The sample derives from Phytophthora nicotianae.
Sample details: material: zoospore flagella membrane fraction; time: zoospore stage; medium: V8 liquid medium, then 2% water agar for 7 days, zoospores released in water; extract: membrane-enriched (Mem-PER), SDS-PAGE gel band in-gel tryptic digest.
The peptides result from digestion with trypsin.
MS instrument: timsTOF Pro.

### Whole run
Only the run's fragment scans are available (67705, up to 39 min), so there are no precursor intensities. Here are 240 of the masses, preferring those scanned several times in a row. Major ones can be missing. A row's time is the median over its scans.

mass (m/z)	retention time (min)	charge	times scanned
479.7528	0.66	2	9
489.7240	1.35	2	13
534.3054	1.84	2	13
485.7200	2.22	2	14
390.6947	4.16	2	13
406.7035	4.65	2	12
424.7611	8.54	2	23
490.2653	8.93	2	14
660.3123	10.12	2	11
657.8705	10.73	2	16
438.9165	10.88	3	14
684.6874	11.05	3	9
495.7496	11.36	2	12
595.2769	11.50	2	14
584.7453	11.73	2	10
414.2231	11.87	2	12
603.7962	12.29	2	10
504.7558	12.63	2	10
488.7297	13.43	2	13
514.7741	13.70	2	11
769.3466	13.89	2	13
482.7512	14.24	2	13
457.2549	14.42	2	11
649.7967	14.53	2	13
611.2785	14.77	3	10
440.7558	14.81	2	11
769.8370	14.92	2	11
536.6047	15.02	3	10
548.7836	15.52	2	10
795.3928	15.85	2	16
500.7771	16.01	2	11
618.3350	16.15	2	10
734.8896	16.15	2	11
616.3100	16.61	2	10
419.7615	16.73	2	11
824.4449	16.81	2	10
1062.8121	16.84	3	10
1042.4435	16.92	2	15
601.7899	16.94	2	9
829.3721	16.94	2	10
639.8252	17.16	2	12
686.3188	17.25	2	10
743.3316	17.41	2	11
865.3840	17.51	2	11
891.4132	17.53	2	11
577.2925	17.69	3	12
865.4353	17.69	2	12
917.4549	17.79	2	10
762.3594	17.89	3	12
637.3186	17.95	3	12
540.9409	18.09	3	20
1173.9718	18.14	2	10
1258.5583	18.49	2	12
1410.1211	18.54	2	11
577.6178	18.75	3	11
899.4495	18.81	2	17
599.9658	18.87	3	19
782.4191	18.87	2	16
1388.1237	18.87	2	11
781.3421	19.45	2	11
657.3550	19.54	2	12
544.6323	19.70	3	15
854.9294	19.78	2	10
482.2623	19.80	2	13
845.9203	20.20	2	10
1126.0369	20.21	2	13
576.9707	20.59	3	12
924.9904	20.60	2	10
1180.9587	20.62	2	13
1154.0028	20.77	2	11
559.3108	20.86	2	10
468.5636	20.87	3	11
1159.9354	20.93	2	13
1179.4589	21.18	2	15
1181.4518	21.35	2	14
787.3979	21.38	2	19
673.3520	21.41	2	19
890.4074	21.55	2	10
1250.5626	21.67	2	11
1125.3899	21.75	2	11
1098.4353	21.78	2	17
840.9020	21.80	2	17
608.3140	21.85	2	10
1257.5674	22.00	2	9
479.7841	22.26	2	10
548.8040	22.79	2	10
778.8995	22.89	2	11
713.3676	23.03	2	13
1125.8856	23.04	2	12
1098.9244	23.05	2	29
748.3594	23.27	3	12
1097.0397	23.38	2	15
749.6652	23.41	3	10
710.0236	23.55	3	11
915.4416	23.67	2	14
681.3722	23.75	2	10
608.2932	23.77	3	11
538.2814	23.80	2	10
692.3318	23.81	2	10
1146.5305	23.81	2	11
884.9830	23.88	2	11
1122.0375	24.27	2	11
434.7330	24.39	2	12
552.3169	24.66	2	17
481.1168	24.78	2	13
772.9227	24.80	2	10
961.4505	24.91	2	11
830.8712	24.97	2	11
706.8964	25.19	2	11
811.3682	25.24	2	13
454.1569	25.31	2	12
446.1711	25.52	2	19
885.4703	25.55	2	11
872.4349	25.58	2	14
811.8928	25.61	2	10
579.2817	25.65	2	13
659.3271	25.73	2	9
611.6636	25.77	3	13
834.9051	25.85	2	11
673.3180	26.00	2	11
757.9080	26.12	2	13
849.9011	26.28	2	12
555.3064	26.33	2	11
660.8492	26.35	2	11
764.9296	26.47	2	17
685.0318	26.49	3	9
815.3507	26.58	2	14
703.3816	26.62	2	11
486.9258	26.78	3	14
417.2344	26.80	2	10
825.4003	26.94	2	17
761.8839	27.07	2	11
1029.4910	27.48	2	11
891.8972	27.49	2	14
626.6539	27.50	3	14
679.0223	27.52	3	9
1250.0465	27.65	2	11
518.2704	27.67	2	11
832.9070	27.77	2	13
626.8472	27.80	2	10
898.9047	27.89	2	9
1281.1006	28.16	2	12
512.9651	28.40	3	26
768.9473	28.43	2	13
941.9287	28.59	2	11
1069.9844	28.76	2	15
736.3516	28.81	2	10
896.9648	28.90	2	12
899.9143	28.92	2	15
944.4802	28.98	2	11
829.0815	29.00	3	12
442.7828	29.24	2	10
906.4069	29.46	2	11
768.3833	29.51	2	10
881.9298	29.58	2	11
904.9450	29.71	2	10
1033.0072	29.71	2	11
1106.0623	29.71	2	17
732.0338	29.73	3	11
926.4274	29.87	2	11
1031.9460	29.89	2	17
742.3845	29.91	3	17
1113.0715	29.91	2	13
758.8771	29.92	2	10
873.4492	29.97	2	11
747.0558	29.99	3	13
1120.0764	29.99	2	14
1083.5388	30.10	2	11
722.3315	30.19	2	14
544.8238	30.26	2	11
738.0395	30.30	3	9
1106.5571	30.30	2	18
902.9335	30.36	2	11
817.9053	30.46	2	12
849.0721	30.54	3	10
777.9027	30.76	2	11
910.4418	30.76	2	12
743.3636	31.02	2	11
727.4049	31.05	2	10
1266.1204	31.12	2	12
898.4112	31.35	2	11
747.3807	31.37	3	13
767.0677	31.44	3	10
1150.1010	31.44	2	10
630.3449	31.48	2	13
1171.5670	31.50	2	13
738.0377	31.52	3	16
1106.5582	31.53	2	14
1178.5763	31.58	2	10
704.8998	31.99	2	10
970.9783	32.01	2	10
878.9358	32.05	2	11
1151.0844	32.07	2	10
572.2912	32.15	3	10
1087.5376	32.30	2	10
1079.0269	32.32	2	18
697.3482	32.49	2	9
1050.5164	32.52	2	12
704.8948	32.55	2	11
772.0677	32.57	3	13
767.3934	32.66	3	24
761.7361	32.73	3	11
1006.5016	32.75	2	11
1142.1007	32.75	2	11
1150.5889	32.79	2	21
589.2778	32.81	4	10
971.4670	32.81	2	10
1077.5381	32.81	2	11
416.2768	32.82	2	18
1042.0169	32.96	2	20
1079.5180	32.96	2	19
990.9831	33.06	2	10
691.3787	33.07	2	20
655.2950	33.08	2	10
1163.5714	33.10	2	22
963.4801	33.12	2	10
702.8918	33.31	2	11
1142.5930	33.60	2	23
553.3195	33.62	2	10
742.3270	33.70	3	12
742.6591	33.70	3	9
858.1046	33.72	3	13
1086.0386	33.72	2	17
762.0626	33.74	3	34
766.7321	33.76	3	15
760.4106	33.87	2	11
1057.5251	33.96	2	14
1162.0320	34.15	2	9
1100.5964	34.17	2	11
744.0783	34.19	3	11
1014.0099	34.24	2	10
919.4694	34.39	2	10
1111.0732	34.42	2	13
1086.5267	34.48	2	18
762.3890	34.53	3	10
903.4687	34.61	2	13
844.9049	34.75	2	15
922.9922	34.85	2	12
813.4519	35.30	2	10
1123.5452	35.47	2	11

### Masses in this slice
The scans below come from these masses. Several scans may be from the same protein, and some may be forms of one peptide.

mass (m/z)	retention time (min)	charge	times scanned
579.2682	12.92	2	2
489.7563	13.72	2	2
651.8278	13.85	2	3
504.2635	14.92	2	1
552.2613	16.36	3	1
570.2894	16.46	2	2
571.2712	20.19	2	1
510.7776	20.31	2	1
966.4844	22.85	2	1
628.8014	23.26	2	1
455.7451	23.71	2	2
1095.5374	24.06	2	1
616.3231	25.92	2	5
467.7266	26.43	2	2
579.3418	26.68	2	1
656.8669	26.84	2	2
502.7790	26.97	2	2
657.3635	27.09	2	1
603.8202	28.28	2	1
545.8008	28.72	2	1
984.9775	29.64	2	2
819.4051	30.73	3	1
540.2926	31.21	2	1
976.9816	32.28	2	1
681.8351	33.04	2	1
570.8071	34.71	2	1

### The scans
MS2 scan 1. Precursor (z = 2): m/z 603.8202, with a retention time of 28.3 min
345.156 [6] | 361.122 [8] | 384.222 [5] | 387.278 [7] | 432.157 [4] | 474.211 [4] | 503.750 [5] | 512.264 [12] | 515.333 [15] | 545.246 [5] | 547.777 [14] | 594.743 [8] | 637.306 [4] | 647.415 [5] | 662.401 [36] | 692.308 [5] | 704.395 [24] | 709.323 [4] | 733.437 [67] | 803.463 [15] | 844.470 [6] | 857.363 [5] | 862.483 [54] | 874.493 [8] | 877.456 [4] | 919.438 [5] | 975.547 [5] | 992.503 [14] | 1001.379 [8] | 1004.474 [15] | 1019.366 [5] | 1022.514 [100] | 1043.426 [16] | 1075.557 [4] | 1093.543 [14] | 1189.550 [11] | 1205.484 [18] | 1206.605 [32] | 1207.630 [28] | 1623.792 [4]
Best hit: LAC[Carbamidomethyl]EAFQVLR - uncertain; IAC[Carbamidomethyl]EAFQVLR - uncertain
The I/L forms fit the peaks equally well.
Protein: phosphatidylinositol 3-kinase (AM587_10007766, A0A0W8CZ19)
Peak annotations, assuming the first:
m/z 1022.51: y8
m/z 733.44: y6
m/z 862.48: y7
m/z 662.40: y5
m/z 515.33: y4
m/z 1093.54: y9
m/z 361.12: internal-AC[Carbamidomethyl]E
m/z 387.28: y3
m/z 844.47: y7-H2O
m/z 345.16: b3
m/z 692.31: b6
m/z 919.44: b8
m/z 545.25: b5
m/z 432.16: internal-AC[Carbamidomethyl]EA
m/z 474.21: b4

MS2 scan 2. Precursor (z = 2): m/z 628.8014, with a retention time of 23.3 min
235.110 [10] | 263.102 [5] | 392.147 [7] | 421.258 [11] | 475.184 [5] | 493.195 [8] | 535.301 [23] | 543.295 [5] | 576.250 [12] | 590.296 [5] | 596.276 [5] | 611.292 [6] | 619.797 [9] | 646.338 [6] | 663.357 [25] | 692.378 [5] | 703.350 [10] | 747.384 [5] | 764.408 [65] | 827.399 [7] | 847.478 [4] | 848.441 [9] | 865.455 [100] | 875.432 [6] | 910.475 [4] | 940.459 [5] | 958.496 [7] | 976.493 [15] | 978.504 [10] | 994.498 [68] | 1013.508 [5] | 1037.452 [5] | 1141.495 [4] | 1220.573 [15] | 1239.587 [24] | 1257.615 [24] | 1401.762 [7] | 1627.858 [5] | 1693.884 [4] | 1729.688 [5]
Best hit: DFETTQNFVR - secure
Protein: phosphatidylinositol 3-kinase (AM587_10007766, A0A0W8CZ19)
Peak annotations:
m/z 865.46: y7
m/z 994.50: y8
m/z 764.41: y6
m/z 663.36: y5
m/z 535.30: y4
m/z 976.49: y8-H2O
m/z 421.26: y3
m/z 235.11: a2
m/z 619.80: prec-H2O^2+
m/z 493.20: b4
m/z 392.15: b3
m/z 646.34: y5-NH3
m/z 475.18: b4-H2O
m/z 263.10: b2
m/z 747.38: y6-NH3

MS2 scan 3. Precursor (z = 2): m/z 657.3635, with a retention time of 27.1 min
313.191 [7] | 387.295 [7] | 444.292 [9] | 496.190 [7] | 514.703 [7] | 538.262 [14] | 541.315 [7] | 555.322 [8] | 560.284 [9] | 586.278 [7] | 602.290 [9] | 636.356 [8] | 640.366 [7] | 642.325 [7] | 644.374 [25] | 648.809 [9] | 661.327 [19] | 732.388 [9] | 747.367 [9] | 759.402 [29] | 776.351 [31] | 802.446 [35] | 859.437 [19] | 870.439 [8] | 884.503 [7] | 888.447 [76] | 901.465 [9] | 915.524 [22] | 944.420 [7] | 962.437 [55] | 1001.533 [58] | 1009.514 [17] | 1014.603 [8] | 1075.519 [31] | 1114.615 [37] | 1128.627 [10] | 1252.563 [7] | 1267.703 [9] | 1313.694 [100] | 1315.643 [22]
Best hit: AQIIEN[Deamidated]AEGLVR - secure
Protein: Radial spoke head protein 9 homolog (AM588_10004627, A0A0W8D4I3)
Peak annotations:
m/z 888.45: y8
m/z 1001.53: y9
m/z 1114.62: y10
m/z 759.40: y7
m/z 644.37: y6
m/z 444.29: y4
m/z 555.32: b5
m/z 870.44: y8-H2O
m/z 313.19: b3

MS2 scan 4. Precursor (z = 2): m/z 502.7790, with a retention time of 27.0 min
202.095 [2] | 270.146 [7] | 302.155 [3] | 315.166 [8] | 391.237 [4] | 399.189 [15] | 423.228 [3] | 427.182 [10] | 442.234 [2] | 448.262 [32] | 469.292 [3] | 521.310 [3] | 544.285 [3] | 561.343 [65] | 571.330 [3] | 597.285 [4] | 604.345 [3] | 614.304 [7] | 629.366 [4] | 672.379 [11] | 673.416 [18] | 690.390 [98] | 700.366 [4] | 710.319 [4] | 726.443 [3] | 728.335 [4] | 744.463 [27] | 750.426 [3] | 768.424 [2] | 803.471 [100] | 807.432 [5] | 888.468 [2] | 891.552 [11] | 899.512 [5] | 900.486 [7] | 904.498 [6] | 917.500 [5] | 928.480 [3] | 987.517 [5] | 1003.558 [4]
Best hit: SNLELGMLK - secure
Protein: Radial spoke head protein 9 homolog (AM588_10004627, A0A0W8D4I3)
Peak annotations:
m/z 803.47: y7
m/z 690.39: y6
m/z 561.34: y5
m/z 448.26: y4
m/z 672.38: y6-H2O
m/z 427.18: b4-NH3
m/z 315.17: b3
m/z 614.30: b6
m/z 900.49: y8-NH3
m/z 899.51: y8-H2O
m/z 917.50: y8
m/z 728.34: b7-NH3
m/z 391.24: y3
m/z 597.29: b6-NH3
m/z 302.16: internal-LGM

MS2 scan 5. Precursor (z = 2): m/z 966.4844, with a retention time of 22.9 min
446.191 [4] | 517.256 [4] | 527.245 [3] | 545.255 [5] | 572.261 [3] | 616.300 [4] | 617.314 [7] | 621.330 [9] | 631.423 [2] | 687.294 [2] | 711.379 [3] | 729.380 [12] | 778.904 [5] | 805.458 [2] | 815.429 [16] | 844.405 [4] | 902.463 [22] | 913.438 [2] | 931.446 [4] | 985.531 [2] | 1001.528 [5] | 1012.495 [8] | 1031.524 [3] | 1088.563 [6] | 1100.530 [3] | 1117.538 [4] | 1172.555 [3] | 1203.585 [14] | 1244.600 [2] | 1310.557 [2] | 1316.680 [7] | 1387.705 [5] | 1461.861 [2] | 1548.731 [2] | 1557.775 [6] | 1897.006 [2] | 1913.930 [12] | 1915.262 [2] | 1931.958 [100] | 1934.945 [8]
Best hit: ATSADVALDSVSPTGSASPAK - probable
Protein: phosphatidylinositol 3-kinase (AM587_10007766, A0A0W8CZ19)
Peak annotations:
m/z 1931.96: prec
m/z 902.46: y10
m/z 815.43: y9
m/z 1203.59: y13
m/z 729.38: b8
m/z 1012.50: b11-H2O
m/z 617.31: y7
m/z 1316.68: y14
m/z 1088.56: y12
m/z 1387.71: y15
m/z 545.26: b6
m/z 1001.53: y11
m/z 616.30: b7
m/z 1117.54: b12
m/z 931.45: b10
m/z 844.41: b9
m/z 446.19: b5
m/z 527.25: b6-H2O
m/z 711.38: b8-H2O
m/z 913.44: b10-H2O

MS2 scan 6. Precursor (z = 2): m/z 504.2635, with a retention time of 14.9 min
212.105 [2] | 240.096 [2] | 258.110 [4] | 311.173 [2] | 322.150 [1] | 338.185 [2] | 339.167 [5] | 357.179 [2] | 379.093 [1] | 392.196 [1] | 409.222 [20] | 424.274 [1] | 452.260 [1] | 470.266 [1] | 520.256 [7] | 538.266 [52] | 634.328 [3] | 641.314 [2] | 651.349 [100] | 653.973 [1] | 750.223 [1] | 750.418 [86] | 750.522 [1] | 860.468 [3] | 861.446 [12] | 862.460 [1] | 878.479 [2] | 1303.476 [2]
Best hit: EQVLEAYR - secure
Protein: phosphatidylinositol 3-kinase (AM587_10007766, A0A0W8CZ19)
Peak annotations:
m/z 651.35: y5
m/z 750.42: y6
m/z 538.27: y4
m/z 409.22: y3
m/z 861.45: y7-NH3
m/z 520.26: y4-H2O
m/z 339.17: b3-H2O
m/z 258.11: b2
m/z 634.33: y5-NH3
m/z 860.47: y7-H2O
m/z 357.18: b3
m/z 338.19: y2
m/z 240.10: b2-H2O
m/z 878.48: y7
m/z 392.20: y3-NH3
m/z 470.27: b4

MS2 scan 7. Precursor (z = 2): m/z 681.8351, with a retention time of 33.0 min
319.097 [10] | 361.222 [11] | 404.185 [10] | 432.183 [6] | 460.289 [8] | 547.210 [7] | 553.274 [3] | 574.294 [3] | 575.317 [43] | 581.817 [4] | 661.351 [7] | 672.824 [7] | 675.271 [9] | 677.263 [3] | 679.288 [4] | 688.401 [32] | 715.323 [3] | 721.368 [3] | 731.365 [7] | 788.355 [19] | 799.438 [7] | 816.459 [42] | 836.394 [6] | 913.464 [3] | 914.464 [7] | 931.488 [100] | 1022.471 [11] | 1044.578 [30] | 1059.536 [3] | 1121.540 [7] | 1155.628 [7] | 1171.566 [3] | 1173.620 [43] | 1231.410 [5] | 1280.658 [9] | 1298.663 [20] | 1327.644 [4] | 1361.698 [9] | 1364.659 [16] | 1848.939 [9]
Best hit: [Acetyl]-M[Oxidation]ELDQLDVVSR - secure
Protein: Radial spoke head protein 9 homolog (AM588_10004627, A0A0W8D4I3)
Peak annotations:
m/z 931.49: y8
m/z 1173.62: y10
m/z 575.32: y5
m/z 816.46: y7
m/z 688.40: y6
m/z 1044.58: y9
m/z 788.36: b6
m/z 361.22: y3
m/z 319.10: b2
m/z 404.19: a3
m/z 675.27: b5
m/z 460.29: y4
m/z 799.44: y7-NH3
m/z 672.82: prec-H2O^2+
m/z 547.21: b4
m/z 914.46: y8-NH3
m/z 432.18: b3

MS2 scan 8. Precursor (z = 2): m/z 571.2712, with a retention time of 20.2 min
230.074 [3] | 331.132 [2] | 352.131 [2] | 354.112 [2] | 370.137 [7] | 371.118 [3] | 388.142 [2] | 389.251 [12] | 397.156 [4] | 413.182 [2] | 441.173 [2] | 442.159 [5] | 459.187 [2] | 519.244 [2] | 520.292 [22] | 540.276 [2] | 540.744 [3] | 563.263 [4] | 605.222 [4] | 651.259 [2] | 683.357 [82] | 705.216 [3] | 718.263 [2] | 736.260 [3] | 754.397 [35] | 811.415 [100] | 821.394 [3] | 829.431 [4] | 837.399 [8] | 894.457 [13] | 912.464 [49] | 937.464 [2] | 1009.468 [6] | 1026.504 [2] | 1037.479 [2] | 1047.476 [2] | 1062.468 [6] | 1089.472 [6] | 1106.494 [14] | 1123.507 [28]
Best hit: DNTGAYMTLR - secure
Protein: Radial spoke head protein 9 homolog (AM588_10004627, A0A0W8D4I3)
Peak annotations:
m/z 811.42: y7
m/z 683.36: y5
m/z 912.46: y8
m/z 754.40: y6
m/z 520.29: y4
m/z 894.46: y8-H2O
m/z 389.25: y3
m/z 370.14: b4-H2O
m/z 1009.47: y9-NH3
m/z 442.16: b5-NH3
m/z 605.22: b6-NH3
m/z 736.26: b7-NH3
m/z 371.12: b4-NH3
m/z 230.07: b2
m/z 388.14: b4
m/z 459.19: b5
m/z 441.17: b5-H2O
m/z 1026.50: y9

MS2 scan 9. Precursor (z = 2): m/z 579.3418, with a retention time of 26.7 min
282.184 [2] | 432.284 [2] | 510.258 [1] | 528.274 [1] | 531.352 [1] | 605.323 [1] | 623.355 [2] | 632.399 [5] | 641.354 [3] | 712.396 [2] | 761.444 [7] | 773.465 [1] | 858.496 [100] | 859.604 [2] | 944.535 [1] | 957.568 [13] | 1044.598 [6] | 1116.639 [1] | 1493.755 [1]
Best hit: LSVPETVTLAK - secure
Protein: phosphatidylinositol 3-kinase (AM587_10007766, A0A0W8CZ19)
Peak annotations:
m/z 858.50: y8
m/z 957.57: y9
m/z 761.44: y7
m/z 1044.60: y10
m/z 632.40: y6
m/z 641.35: internal-PETVTL
m/z 282.18: b3-H2O
m/z 432.28: y4
m/z 531.35: y5

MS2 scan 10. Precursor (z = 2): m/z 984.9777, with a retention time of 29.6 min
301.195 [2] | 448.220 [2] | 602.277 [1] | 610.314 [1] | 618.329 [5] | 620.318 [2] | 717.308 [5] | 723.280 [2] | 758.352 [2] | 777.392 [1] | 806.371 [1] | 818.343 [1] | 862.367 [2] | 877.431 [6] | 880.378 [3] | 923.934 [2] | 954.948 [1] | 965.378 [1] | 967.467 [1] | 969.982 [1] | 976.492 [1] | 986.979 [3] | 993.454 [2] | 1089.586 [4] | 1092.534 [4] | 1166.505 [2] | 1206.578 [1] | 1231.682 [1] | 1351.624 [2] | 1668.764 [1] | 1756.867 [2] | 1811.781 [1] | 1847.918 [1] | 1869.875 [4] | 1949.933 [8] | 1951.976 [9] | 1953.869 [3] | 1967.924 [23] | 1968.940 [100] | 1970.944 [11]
Best hit: VSGETQDYLVC[Carbamidomethyl]VAVM[Oxidation]PGK - secure
Protein: Radial spoke head protein 9 homolog (AM588_10004627, A0A0W8D4I3)
Peak annotations:
m/z 1968.94: prec
m/z 877.43: y8
m/z 618.33: y6
m/z 717.31: b7
m/z 1089.59: y10
m/z 1092.53: b10
m/z 1869.88: y17
m/z 880.38: b8
m/z 993.45: b9
m/z 448.22: y4
m/z 1351.62: b12
m/z 862.37: b8-H2O
m/z 602.28: b6
m/z 1668.76: b15
m/z 976.49: y9

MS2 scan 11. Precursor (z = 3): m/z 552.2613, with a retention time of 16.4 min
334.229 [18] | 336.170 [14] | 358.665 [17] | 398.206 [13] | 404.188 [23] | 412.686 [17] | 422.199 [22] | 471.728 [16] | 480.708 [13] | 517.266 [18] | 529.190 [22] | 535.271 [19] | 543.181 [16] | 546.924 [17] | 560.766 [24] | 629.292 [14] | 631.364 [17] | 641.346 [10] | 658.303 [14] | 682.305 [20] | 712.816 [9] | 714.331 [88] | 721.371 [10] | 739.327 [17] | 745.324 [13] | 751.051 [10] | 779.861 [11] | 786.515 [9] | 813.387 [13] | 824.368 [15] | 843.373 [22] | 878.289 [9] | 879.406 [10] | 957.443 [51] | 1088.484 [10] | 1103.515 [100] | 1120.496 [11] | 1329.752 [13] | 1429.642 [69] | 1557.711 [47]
Best hit: PQTAHYGSVYFGDGR - secure
Protein: Radial spoke head protein 9 homolog (AM588_10004627, A0A0W8D4I3)
Peak annotations:
m/z 714.33: y6
m/z 1429.64: y13
m/z 957.44: y9
m/z 1557.71: y14
m/z 560.77: y10^2+
m/z 404.19: y4
m/z 535.27: b5
m/z 412.69: b8-H2O^2+
m/z 824.37: b8-H2O
m/z 629.29: y11^2+
m/z 813.39: y7
m/z 398.21: b4
m/z 1120.50: y10

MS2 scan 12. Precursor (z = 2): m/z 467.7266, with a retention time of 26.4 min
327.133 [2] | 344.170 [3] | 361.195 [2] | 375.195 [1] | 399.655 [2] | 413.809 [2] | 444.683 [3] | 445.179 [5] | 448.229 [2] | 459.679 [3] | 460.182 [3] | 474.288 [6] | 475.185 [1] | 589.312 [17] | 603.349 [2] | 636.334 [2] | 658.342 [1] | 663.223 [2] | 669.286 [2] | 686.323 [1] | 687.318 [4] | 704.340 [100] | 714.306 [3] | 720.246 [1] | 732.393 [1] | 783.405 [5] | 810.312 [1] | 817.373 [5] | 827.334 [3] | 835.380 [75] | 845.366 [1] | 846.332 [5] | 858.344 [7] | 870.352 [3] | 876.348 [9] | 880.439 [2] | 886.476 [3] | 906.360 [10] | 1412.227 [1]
Best hit: VMDDLWR - secure
Protein: phosphatidylinositol 3-kinase (AM587_10007766, A0A0W8CZ19)
Peak annotations:
m/z 704.34: y5
m/z 835.38: y6
m/z 589.31: y4
m/z 474.29: y3
m/z 817.37: y6-H2O
m/z 687.32: y5-NH3
m/z 344.17: y2-NH3
m/z 475.19: internal-MDDL
m/z 686.32: y5-H2O

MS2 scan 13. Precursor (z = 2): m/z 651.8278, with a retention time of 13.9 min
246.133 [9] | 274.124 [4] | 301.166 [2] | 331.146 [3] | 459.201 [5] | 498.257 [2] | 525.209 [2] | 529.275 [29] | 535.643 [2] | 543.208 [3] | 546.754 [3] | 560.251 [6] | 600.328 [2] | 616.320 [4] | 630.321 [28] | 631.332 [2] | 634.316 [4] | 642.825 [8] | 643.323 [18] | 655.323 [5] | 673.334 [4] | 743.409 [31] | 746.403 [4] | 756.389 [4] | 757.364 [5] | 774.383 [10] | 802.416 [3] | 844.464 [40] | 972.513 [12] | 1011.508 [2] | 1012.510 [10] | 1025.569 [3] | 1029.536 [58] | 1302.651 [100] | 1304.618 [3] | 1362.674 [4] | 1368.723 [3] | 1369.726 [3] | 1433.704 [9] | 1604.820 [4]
Best hit: C[Carbamidomethyl]IGQTLTPQER - secure
Protein: Radial spoke head protein 9 homolog (AM588_10004627, A0A0W8D4I3)
Peak annotations:
m/z 1302.65: prec
m/z 1029.54: y9
m/z 844.46: y7
m/z 743.41: y6
m/z 529.28: y4
m/z 630.32: y5
m/z 643.32: prec-NH3^2+
m/z 972.51: y8
m/z 774.38: b7
m/z 1012.51: y9-NH3
m/z 642.83: prec-H2O^2+
m/z 560.25: b5
m/z 757.36: b7-NH3
m/z 655.32: b6-H2O
m/z 459.20: b4
m/z 274.12: b2
m/z 673.33: b6
m/z 331.15: b3

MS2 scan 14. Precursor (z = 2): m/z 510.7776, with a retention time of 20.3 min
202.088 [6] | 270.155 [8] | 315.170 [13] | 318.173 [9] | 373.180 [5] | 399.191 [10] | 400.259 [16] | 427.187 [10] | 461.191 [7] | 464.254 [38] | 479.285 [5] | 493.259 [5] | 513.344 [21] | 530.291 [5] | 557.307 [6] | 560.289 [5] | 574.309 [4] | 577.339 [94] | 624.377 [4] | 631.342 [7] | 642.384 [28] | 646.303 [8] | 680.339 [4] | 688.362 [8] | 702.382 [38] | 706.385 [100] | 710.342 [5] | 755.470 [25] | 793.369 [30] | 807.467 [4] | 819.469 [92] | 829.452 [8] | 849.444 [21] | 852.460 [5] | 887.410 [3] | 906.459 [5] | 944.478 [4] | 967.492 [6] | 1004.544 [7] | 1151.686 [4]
Against scan 4, this peptide measures about 16.00 Da heavier. The peaks in common include that scan's b3. Moved by the same mass: scan 4's y4 to 464.25, y5 to 577.34, y6 to 706.39, y7 to 819.47.
Best hit: SNLELGM[Oxidation]LK - secure
Protein: Radial spoke head protein 9 homolog (AM588_10004627, A0A0W8D4I3)
Peak annotations:
m/z 706.39: y6
m/z 577.34: y5
m/z 819.47: y7
m/z 464.25: y4
m/z 642.38: y6-CH4SO
m/z 755.47: y7-CH4SO
m/z 513.34: y5-CH4SO
m/z 400.26: y4-CH4SO
m/z 315.17: b3
m/z 427.19: b4-NH3
m/z 688.36: y6-H2O
m/z 557.31: b5

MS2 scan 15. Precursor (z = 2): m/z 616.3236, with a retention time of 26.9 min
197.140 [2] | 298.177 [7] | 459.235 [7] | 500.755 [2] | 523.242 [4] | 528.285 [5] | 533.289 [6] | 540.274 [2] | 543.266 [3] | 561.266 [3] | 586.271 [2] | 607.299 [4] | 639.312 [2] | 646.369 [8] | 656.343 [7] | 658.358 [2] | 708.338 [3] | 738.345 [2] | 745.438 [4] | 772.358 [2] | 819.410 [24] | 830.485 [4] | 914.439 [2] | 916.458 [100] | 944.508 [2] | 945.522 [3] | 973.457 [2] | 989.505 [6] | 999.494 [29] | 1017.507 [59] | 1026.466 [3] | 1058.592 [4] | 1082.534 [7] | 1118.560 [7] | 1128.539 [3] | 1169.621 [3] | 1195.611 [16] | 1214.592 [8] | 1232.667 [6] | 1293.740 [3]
Best hit: IEDEVLFPNR - probable
Protein: Pentafunctional AROM polypeptide (L917_19019, W2K7U7)
Peak annotations:
m/z 646.37: y5
m/z 1118.56: y9
m/z 989.51: y8
m/z 533.29: y4
m/z 745.44: y6
m/z 586.27: b5

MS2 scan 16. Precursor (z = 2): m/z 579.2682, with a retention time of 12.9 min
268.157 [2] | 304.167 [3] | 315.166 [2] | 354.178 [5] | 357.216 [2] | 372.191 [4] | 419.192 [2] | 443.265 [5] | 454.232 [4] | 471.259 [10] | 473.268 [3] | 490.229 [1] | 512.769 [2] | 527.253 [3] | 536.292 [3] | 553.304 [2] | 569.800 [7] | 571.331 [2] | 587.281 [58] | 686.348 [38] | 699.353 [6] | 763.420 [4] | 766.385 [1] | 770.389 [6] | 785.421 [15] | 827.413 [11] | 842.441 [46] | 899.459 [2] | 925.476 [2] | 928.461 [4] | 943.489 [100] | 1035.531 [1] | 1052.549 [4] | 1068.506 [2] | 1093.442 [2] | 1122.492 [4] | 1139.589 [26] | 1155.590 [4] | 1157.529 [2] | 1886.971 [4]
Against scan 8, the neutral mass is about 15.99 Da heavier. Moved by the same mass: scan 8's y4 to 536.29, y5 to 699.35, y6 to 770.39, y7 to 827.41, y8 to 928.46.
Best hit: DNTGAYM[Oxidation]TLR - probable
Protein: Radial spoke head protein 9 homolog (AM588_10004627, A0A0W8D4I3)
Peak annotations:
m/z 827.41: y7
m/z 699.35: y5
m/z 770.39: y6
m/z 928.46: y8
m/z 536.29: y4
m/z 1157.53: prec
Further peaks fit a co-eluting peptide: NVTGVVPADER, charge 2, m/z 578.80; its peaks: b3 315.17, b4 372.19, y3 419.19, b5 471.26, y4 490.23, y5 587.28, y6 686.35, y7 785.42, y8 842.44, y9 943.49

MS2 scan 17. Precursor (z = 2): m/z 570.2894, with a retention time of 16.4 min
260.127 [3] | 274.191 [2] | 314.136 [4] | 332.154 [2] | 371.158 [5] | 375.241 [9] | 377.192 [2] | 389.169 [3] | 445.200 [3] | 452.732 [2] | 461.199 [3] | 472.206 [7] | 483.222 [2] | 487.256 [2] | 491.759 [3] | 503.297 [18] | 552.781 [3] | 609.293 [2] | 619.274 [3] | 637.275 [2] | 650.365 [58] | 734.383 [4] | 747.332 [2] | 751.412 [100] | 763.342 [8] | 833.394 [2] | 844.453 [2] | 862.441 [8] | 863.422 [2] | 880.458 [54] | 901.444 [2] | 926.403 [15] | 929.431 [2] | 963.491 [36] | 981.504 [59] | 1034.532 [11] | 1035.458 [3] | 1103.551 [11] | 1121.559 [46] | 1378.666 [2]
Best hit: SATETFQSLR - secure
Protein: Radial spoke head protein 9 homolog (AM588_10004627, A0A0W8D4I3)
Peak annotations:
m/z 751.41: y6
m/z 981.50: y8
m/z 650.37: y5
m/z 880.46: y7
m/z 963.49: y8-H2O
m/z 503.30: y4
m/z 1034.53: y9-H2O
m/z 375.24: y3
m/z 862.44: y7-H2O
m/z 472.21: b5-H2O
m/z 371.16: b4-H2O
m/z 734.38: y6-NH3
m/z 260.13: b3
m/z 389.17: b4
m/z 619.27: b6-H2O
m/z 863.42: y7-NH3
m/z 747.33: b7-H2O

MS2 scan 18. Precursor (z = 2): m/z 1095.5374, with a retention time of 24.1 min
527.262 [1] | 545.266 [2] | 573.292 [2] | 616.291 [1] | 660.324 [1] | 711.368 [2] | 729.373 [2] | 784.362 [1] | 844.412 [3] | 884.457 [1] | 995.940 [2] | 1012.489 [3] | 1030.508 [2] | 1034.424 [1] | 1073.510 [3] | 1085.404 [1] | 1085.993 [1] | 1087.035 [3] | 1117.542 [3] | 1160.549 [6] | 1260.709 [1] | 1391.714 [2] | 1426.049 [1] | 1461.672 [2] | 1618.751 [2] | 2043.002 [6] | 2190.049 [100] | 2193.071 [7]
Against scan 5, this peptide measures about 258.11 Da heavier. Shared peaks include that scan's b6, b7, b8, b9 and b12. Moved by the same mass: that scan's y10 to 1160.55 (y12 here), y13 to 1461.67 (y15 here).
Best hit: ATSADVALDSVSPTGSASPAKEE - probable
Protein: phosphatidylinositol 3-kinase (AM587_10007766, A0A0W8CZ19)
Peak annotations:
m/z 2190.05: prec
m/z 2043.00: b22
m/z 1160.55: y12
m/z 844.41: b9
m/z 1117.54: b12
m/z 1012.49: b11-H2O
m/z 1073.51: y11
m/z 573.29: y5
m/z 545.27: b6
m/z 729.37: b8
m/z 1461.67: y15
m/z 1030.51: b11
m/z 711.37: b8-H2O
m/z 660.32: y6
m/z 616.29: b7

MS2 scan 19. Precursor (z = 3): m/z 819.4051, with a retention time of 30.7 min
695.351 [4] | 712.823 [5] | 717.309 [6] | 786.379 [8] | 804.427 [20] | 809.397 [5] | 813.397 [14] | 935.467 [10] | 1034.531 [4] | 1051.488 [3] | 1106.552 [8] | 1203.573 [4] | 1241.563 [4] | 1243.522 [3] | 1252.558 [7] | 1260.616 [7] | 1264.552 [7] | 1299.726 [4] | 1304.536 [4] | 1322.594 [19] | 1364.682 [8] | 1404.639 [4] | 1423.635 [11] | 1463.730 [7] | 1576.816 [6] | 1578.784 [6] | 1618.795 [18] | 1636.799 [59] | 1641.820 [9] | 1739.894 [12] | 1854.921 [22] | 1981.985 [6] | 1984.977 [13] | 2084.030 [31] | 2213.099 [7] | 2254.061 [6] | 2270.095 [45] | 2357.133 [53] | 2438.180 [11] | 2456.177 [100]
Relative to scan 10, the neutral mass is about 487.25 Da heavier. Recurring here: scan 10's b7. Moved by the same mass: scan 10's y4 to 935.47 (y8 here), y8 to 1364.68 (y12 here), y9 to 1463.73 (y13 here), y10 to 1576.82 (y14 here), y17 to 2357.13 (y21 here).
Best hit: VSGETQDYLVC[Carbamidomethyl]VAVMPGKDYPK - secure
Protein: Radial spoke head protein 9 homolog (AM588_10004627, A0A0W8D4I3)
Peak annotations:
m/z 2357.13: y21
m/z 2270.10: y20
m/z 2084.03: y18
m/z 1854.92: y16
m/z 804.43: y7
m/z 813.40: prec-H2O^3+
m/z 1739.89: y15
m/z 935.47: y8
m/z 1364.68: y12
m/z 786.38: y21^3+
m/z 1463.73: y13
m/z 2213.10: y19
m/z 1252.56: b11
m/z 717.31: b7
m/z 1576.82: y14
m/z 1034.53: y9
m/z 1404.64: b13-H2O

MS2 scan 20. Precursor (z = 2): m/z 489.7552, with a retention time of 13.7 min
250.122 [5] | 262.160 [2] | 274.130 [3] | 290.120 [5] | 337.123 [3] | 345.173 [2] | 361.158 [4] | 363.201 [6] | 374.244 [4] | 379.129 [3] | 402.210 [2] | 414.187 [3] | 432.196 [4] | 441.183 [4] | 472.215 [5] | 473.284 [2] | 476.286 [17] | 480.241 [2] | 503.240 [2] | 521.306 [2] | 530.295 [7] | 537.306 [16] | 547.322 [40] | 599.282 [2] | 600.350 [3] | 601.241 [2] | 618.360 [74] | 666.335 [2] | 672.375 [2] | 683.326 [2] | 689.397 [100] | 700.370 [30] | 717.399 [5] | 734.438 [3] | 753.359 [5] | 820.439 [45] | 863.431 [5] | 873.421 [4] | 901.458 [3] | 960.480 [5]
Best hit: SAMAAALTSR - secure
Protein: Radial spoke head protein 9 homolog (AM588_10004627, A0A0W8D4I3)
Peak annotations:
m/z 689.40: y7
m/z 618.36: y6
m/z 820.44: y8
m/z 547.32: y5
m/z 476.29: y4
m/z 530.30: y5-NH3
m/z 363.20: y3
m/z 290.12: b3
m/z 361.16: b4
m/z 432.20: b5
m/z 600.35: y6-H2O
m/z 414.19: b5-H2O
m/z 672.38: y7-NH3
m/z 402.21: y8-NH3^2+

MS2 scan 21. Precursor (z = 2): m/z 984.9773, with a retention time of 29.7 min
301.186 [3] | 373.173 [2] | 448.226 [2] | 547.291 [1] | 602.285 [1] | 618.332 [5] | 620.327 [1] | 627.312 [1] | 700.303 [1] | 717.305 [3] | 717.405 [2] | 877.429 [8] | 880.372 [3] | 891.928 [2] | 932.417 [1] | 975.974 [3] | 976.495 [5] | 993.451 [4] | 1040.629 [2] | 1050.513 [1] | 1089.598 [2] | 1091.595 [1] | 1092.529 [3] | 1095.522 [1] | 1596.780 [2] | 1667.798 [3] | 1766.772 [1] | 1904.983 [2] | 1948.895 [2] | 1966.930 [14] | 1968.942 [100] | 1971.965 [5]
The same precursor as scan 10 and at about the same time. Shared peaks include that scan's b8, b9, b10, y4, y6, y8, y9 and y10.
Best hit: VSGETQDYLVC[Carbamidomethyl]VAVM[Oxidation]PGK - secure
Protein: Radial spoke head protein 9 homolog (AM588_10004627, A0A0W8D4I3)
Peak annotations:
m/z 1968.94: prec
m/z 877.43: y8
m/z 618.33: y6
m/z 976.50: y9
m/z 993.45: b9
m/z 880.37: b8
m/z 1092.53: b10
m/z 301.19: y3
m/z 975.97: prec-H2O^2+
m/z 717.31: b7
m/z 717.41: y7
m/z 1089.60: y10
m/z 1596.78: y14
m/z 373.17: b4
m/z 448.23: y4
m/z 891.93: y16^2+
m/z 602.29: b6
m/z 547.29: y5

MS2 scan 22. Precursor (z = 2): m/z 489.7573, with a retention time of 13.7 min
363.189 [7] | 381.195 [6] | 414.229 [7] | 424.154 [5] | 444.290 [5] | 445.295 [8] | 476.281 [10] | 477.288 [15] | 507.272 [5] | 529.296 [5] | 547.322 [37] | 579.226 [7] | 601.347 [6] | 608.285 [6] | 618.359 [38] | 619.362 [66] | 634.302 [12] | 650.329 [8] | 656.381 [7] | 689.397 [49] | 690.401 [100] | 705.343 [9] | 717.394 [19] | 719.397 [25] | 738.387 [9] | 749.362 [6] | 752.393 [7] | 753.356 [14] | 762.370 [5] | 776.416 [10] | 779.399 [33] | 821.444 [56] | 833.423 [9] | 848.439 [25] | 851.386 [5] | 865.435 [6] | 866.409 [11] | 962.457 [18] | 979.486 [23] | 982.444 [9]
The same precursor as scan 20 and at about the same time. Recurring here: scan 20's y4, y5, y6 and y7.
Best hit: SAMAAALTSR - probable
Protein: Radial spoke head protein 9 homolog (AM588_10004627, A0A0W8D4I3)
Peak annotations:
m/z 689.40: y7
m/z 618.36: y6
m/z 547.32: y5
m/z 476.28: y4

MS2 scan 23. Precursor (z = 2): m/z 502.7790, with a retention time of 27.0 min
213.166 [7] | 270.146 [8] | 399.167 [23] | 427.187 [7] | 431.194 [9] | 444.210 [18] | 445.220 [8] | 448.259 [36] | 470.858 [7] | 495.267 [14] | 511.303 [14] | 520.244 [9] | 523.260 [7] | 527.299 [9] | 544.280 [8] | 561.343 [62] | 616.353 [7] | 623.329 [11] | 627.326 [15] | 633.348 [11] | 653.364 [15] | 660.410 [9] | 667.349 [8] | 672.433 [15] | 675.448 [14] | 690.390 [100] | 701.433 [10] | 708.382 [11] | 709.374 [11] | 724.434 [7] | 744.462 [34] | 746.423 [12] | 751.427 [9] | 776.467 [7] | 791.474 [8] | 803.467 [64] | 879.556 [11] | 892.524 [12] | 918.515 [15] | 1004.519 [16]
The same precursor as scan 4 and at about the same time. The peaks in common include that scan's y4, y5, y6 and y7.
Best hit: SNLELGMLK - secure
Protein: Radial spoke head protein 9 homolog (AM588_10004627, A0A0W8D4I3)
Peak annotations:
m/z 690.39: y6
m/z 803.47: y7
m/z 561.34: y5
m/z 448.26: y4
m/z 444.21: b4
m/z 431.19: internal-ELGM
m/z 427.19: b4-NH3

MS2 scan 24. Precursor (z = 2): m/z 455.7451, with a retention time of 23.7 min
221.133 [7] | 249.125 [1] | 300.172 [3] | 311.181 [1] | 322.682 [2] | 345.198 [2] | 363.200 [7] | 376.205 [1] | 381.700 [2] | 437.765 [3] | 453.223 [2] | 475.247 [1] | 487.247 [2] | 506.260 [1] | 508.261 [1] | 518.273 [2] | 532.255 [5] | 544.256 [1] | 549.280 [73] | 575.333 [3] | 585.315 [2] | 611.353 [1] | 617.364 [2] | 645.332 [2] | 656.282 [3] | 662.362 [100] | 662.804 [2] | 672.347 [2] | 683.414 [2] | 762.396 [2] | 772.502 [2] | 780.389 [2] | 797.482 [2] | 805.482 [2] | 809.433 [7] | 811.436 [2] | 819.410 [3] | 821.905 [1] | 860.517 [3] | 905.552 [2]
Best hit: TFIWTSR - probable
Protein: phosphatidylinositol 3-kinase (AM587_10007766, A0A0W8CZ19)
Peak annotations:
m/z 662.36: y5
m/z 549.28: y4
m/z 363.20: y3
m/z 809.43: y6
m/z 532.26: y4-NH3
m/z 300.17: internal-IW
m/z 322.68: y5-H2O^2+
m/z 645.33: y5-NH3
m/z 249.13: b2

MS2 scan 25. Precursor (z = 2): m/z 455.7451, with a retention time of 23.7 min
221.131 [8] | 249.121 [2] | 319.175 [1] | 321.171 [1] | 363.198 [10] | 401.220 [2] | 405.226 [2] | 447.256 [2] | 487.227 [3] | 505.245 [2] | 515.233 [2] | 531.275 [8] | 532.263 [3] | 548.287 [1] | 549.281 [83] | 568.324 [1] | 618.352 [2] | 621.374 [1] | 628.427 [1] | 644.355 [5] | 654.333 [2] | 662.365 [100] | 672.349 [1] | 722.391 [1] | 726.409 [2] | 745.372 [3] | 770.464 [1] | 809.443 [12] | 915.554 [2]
The same precursor as scan 24 and at about the same time. Recurring here: that scan's b2, y3, y4, y5 and y6.
Best hit: TFIWTSR - secure
Protein: phosphatidylinositol 3-kinase (AM587_10007766, A0A0W8CZ19)
Peak annotations:
m/z 662.37: y5
m/z 549.28: y4
m/z 809.44: y6
m/z 363.20: y3
m/z 221.13: a2
m/z 531.28: y4-H2O
m/z 644.36: y5-H2O
m/z 401.22: internal-IWT
m/z 249.12: b2
m/z 405.23: y6^2+
m/z 548.29: b4

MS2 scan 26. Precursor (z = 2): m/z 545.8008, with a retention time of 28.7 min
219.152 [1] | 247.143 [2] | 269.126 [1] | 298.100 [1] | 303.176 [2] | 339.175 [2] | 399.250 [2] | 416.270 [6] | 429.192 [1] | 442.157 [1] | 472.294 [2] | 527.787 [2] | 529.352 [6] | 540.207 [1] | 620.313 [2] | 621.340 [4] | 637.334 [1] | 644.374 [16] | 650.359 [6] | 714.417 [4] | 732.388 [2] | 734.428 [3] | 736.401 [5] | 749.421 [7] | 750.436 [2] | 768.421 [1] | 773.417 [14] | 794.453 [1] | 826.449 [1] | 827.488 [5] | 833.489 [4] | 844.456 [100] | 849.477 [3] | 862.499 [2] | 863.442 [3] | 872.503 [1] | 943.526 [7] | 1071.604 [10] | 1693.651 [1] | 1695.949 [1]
Best hit: FVAEDLLQR - secure
Protein: Pentafunctional AROM polypeptide (L917_19019, W2K7U7)
Peak annotations:
m/z 844.46: y7
m/z 644.37: y5
m/z 773.42: y6
m/z 943.53: y8
m/z 529.35: y4
m/z 247.14: b2
m/z 303.18: y2
m/z 826.45: y7-H2O
m/z 219.15: a2

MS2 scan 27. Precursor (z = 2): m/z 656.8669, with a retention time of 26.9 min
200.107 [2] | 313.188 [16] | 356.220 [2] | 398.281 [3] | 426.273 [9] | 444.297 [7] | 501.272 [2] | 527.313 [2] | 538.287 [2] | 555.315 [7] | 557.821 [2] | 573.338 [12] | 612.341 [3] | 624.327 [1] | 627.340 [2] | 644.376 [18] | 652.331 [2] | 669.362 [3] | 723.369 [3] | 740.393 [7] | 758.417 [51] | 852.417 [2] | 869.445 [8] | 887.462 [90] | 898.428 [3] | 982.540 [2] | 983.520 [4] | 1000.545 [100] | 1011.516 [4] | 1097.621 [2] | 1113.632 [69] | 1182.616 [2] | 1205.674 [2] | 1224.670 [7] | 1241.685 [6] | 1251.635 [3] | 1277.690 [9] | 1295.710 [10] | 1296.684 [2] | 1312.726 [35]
Against scan 3, the neutral mass is about 0.99 Da lighter. Shared peaks include scan 3's b3, b5, y4 and y6. Shifted by that mass: scan 3's y7 to 758.42, y8 to 887.46, y9 to 1000.55, y10 to 1113.63.
Best hit: AQIIENAEGLVR - secure
Protein: Radial spoke head protein 9 homolog (AM588_10004627, A0A0W8D4I3)
Peak annotations:
m/z 1000.55: y9
m/z 887.46: y8
m/z 1113.63: y10
m/z 758.42: y7
m/z 1312.73: prec
m/z 644.38: y6
m/z 313.19: b3
m/z 573.34: y5
m/z 426.27: b4
m/z 869.45: b8
m/z 555.32: b5
m/z 1224.67: y11-NH3
m/z 444.30: y4
m/z 740.39: b7
m/z 1241.69: y11
m/z 983.52: y9-NH3
m/z 398.28: a4
m/z 723.37: b7-NH3
m/z 612.34: y11-H2O^2+
m/z 669.36: b6
m/z 652.33: b6-NH3
m/z 852.42: b8-NH3
m/z 538.29: b5-NH3
m/z 356.22: internal-IIE
m/z 982.54: y9-H2O

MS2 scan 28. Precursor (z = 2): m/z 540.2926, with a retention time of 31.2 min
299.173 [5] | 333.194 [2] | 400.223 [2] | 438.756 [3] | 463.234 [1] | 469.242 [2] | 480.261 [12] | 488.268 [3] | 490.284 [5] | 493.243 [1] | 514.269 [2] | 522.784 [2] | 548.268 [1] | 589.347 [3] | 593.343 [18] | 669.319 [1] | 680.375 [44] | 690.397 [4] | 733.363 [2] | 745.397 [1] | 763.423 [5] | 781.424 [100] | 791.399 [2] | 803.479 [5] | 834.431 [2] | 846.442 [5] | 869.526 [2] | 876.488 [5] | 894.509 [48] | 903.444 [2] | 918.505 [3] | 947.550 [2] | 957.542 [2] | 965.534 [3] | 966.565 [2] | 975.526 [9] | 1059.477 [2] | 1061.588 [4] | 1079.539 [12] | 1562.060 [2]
Best hit: NALTSIFSAR - probable
Protein: phosphatidylinositol 3-kinase (AM587_10007766, A0A0W8CZ19)
Peak annotations:
m/z 781.42: y7
m/z 894.51: y8
m/z 680.38: y6
m/z 593.34: y5
m/z 480.26: y4
m/z 299.17: b3
m/z 763.42: y7-H2O
m/z 876.49: y8-H2O
m/z 965.53: y9
m/z 438.76: y8-H2O^2+
m/z 469.24: b5-H2O
m/z 400.22: b4
m/z 834.43: b8
m/z 333.19: y3
m/z 463.23: y4-NH3

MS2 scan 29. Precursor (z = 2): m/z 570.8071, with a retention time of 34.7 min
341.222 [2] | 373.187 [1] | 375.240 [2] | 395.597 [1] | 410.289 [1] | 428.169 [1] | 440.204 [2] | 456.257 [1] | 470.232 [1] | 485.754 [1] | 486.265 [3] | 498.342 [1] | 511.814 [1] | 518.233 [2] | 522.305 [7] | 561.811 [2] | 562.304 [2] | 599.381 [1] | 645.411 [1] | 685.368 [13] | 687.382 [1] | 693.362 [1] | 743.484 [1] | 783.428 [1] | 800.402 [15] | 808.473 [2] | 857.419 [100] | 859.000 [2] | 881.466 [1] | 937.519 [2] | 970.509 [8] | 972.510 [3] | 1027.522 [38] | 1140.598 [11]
Best hit: LGIGDYFSIR - secure
Protein: phosphatidylinositol 3-kinase (AM587_10007766, A0A0W8CZ19)
Peak annotations:
m/z 857.42: y7
m/z 1027.52: y9
m/z 800.40: y6
m/z 685.37: y5
m/z 970.51: y8
m/z 522.31: y4
m/z 341.22: b4
m/z 375.24: y3
m/z 561.81: prec-H2O^2+
m/z 485.75: y8^2+

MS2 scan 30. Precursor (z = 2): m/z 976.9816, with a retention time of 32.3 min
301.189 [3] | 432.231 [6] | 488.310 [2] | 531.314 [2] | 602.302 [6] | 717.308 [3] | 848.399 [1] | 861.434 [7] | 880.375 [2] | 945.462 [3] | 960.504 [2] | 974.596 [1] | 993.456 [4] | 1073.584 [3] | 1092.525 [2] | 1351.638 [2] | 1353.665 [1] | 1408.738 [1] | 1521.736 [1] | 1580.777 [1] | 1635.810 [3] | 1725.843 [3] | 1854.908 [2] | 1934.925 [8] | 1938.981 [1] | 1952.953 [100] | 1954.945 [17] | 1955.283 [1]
Relative to scan 21, this peptide measures about 15.99 Da lighter. Recurring here: that scan's b7, b8, b9, b10 and y3. Shifted by that mass: that scan's y4 to 432.23, y8 to 861.43, y9 to 960.50, y10 to 1073.58, y14 to 1580.78.
Best hit: VSGETQDYLVC[Carbamidomethyl]VAVMPGK - probable
Protein: Radial spoke head protein 9 homolog (AM588_10004627, A0A0W8D4I3)
Peak annotations:
m/z 1952.95: prec
m/z 861.43: y8
m/z 432.23: y4
m/z 993.46: b9
m/z 1073.58: y10
m/z 717.31: b7
m/z 301.19: y3
m/z 960.50: y9
m/z 880.38: b8
m/z 1092.53: b10
m/z 1351.64: b12
m/z 1580.78: y14
m/z 1521.74: b14

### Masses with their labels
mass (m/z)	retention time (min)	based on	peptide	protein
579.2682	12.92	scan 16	DNTGAYM[Oxidation]TLR	Radial spoke head protein 9 homolog (A0A0W8D4I3)
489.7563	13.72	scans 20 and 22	SAMAAALTSR	Radial spoke head protein 9 homolog (A0A0W8D4I3)
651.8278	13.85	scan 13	C[Carbamidomethyl]IGQTLTPQER	Radial spoke head protein 9 homolog (A0A0W8D4I3)
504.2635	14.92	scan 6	EQVLEAYR	phosphatidylinositol 3-kinase (A0A0W8CZ19)
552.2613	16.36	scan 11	PQTAHYGSVYFGDGR	Radial spoke head protein 9 homolog (A0A0W8D4I3)
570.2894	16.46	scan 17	SATETFQSLR	Radial spoke head protein 9 homolog (A0A0W8D4I3)
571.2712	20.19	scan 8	DNTGAYMTLR	Radial spoke head protein 9 homolog (A0A0W8D4I3)
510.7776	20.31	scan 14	SNLELGM[Oxidation]LK	Radial spoke head protein 9 homolog (A0A0W8D4I3)
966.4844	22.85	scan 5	ATSADVALDSVSPTGSASPAK	phosphatidylinositol 3-kinase (A0A0W8CZ19)
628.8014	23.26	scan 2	DFETTQNFVR	phosphatidylinositol 3-kinase (A0A0W8CZ19)
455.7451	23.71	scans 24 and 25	TFIWTSR	phosphatidylinositol 3-kinase (A0A0W8CZ19)
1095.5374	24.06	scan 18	ATSADVALDSVSPTGSASPAKEE	phosphatidylinositol 3-kinase (A0A0W8CZ19)
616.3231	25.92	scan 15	IEDEVLFPNR	Pentafunctional AROM polypeptide (W2K7U7)
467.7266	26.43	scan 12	VMDDLWR	phosphatidylinositol 3-kinase (A0A0W8CZ19)
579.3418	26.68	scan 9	LSVPETVTLAK	phosphatidylinositol 3-kinase (A0A0W8CZ19)
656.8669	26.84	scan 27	AQIIENAEGLVR	Radial spoke head protein 9 homolog (A0A0W8D4I3)
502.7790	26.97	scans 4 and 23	SNLELGMLK	Radial spoke head protein 9 homolog (A0A0W8D4I3)
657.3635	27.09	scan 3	AQIIEN[Deamidated]AEGLVR	Radial spoke head protein 9 homolog (A0A0W8D4I3)
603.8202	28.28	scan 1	LAC[Carbamidomethyl]EAFQVLR (I or L uncertain)	phosphatidylinositol 3-kinase (A0A0W8CZ19)
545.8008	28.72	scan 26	FVAEDLLQR	Pentafunctional AROM polypeptide (W2K7U7)
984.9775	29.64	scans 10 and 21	VSGETQDYLVC[Carbamidomethyl]VAVM[Oxidation]PGK	Radial spoke head protein 9 homolog (A0A0W8D4I3)
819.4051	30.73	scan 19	VSGETQDYLVC[Carbamidomethyl]VAVMPGKDYPK	Radial spoke head protein 9 homolog (A0A0W8D4I3)
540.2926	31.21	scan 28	NALTSIFSAR	phosphatidylinositol 3-kinase (A0A0W8CZ19)
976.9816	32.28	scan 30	VSGETQDYLVC[Carbamidomethyl]VAVMPGK	Radial spoke head protein 9 homolog (A0A0W8D4I3)
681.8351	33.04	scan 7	[Acetyl]-M[Oxidation]ELDQLDVVSR	Radial spoke head protein 9 homolog (A0A0W8D4I3)
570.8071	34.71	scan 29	LGIGDYFSIR	phosphatidylinositol 3-kinase (A0A0W8CZ19)

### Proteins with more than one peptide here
- Scans 1, 2, 5, 6, 9, 12, 18, 24, 25, 28 and 29: 10 peptides of phosphatidylinositol 3-kinase (AM587_10007766, A0A0W8CZ19). These scans cover residues 189-198, 304-313, 505-515, 720-726, 749-756, 980-986, 1067-1089, 1113-1122 and 1201-1210 of its 1281 residues.
- Scans 3, 4, 7, 8, 10, 11, 13, 14, 16, 17, 19, 20, 21, 22, 23, 27 and 30: 10 peptides of Radial spoke head protein 9 homolog (AM588_10004627, A0A0W8D4I3). These scans cover residues 1-31, 33-42, 47-68, 103-112, 202-213, 234-243 and 256-270 of its 279 residues.
- Scans 15 and 26: 2 peptides of Pentafunctional AROM polypeptide (L917_19019, W2K7U7). These scans cover residues 26-34 and 95-104 of its 1548 residues.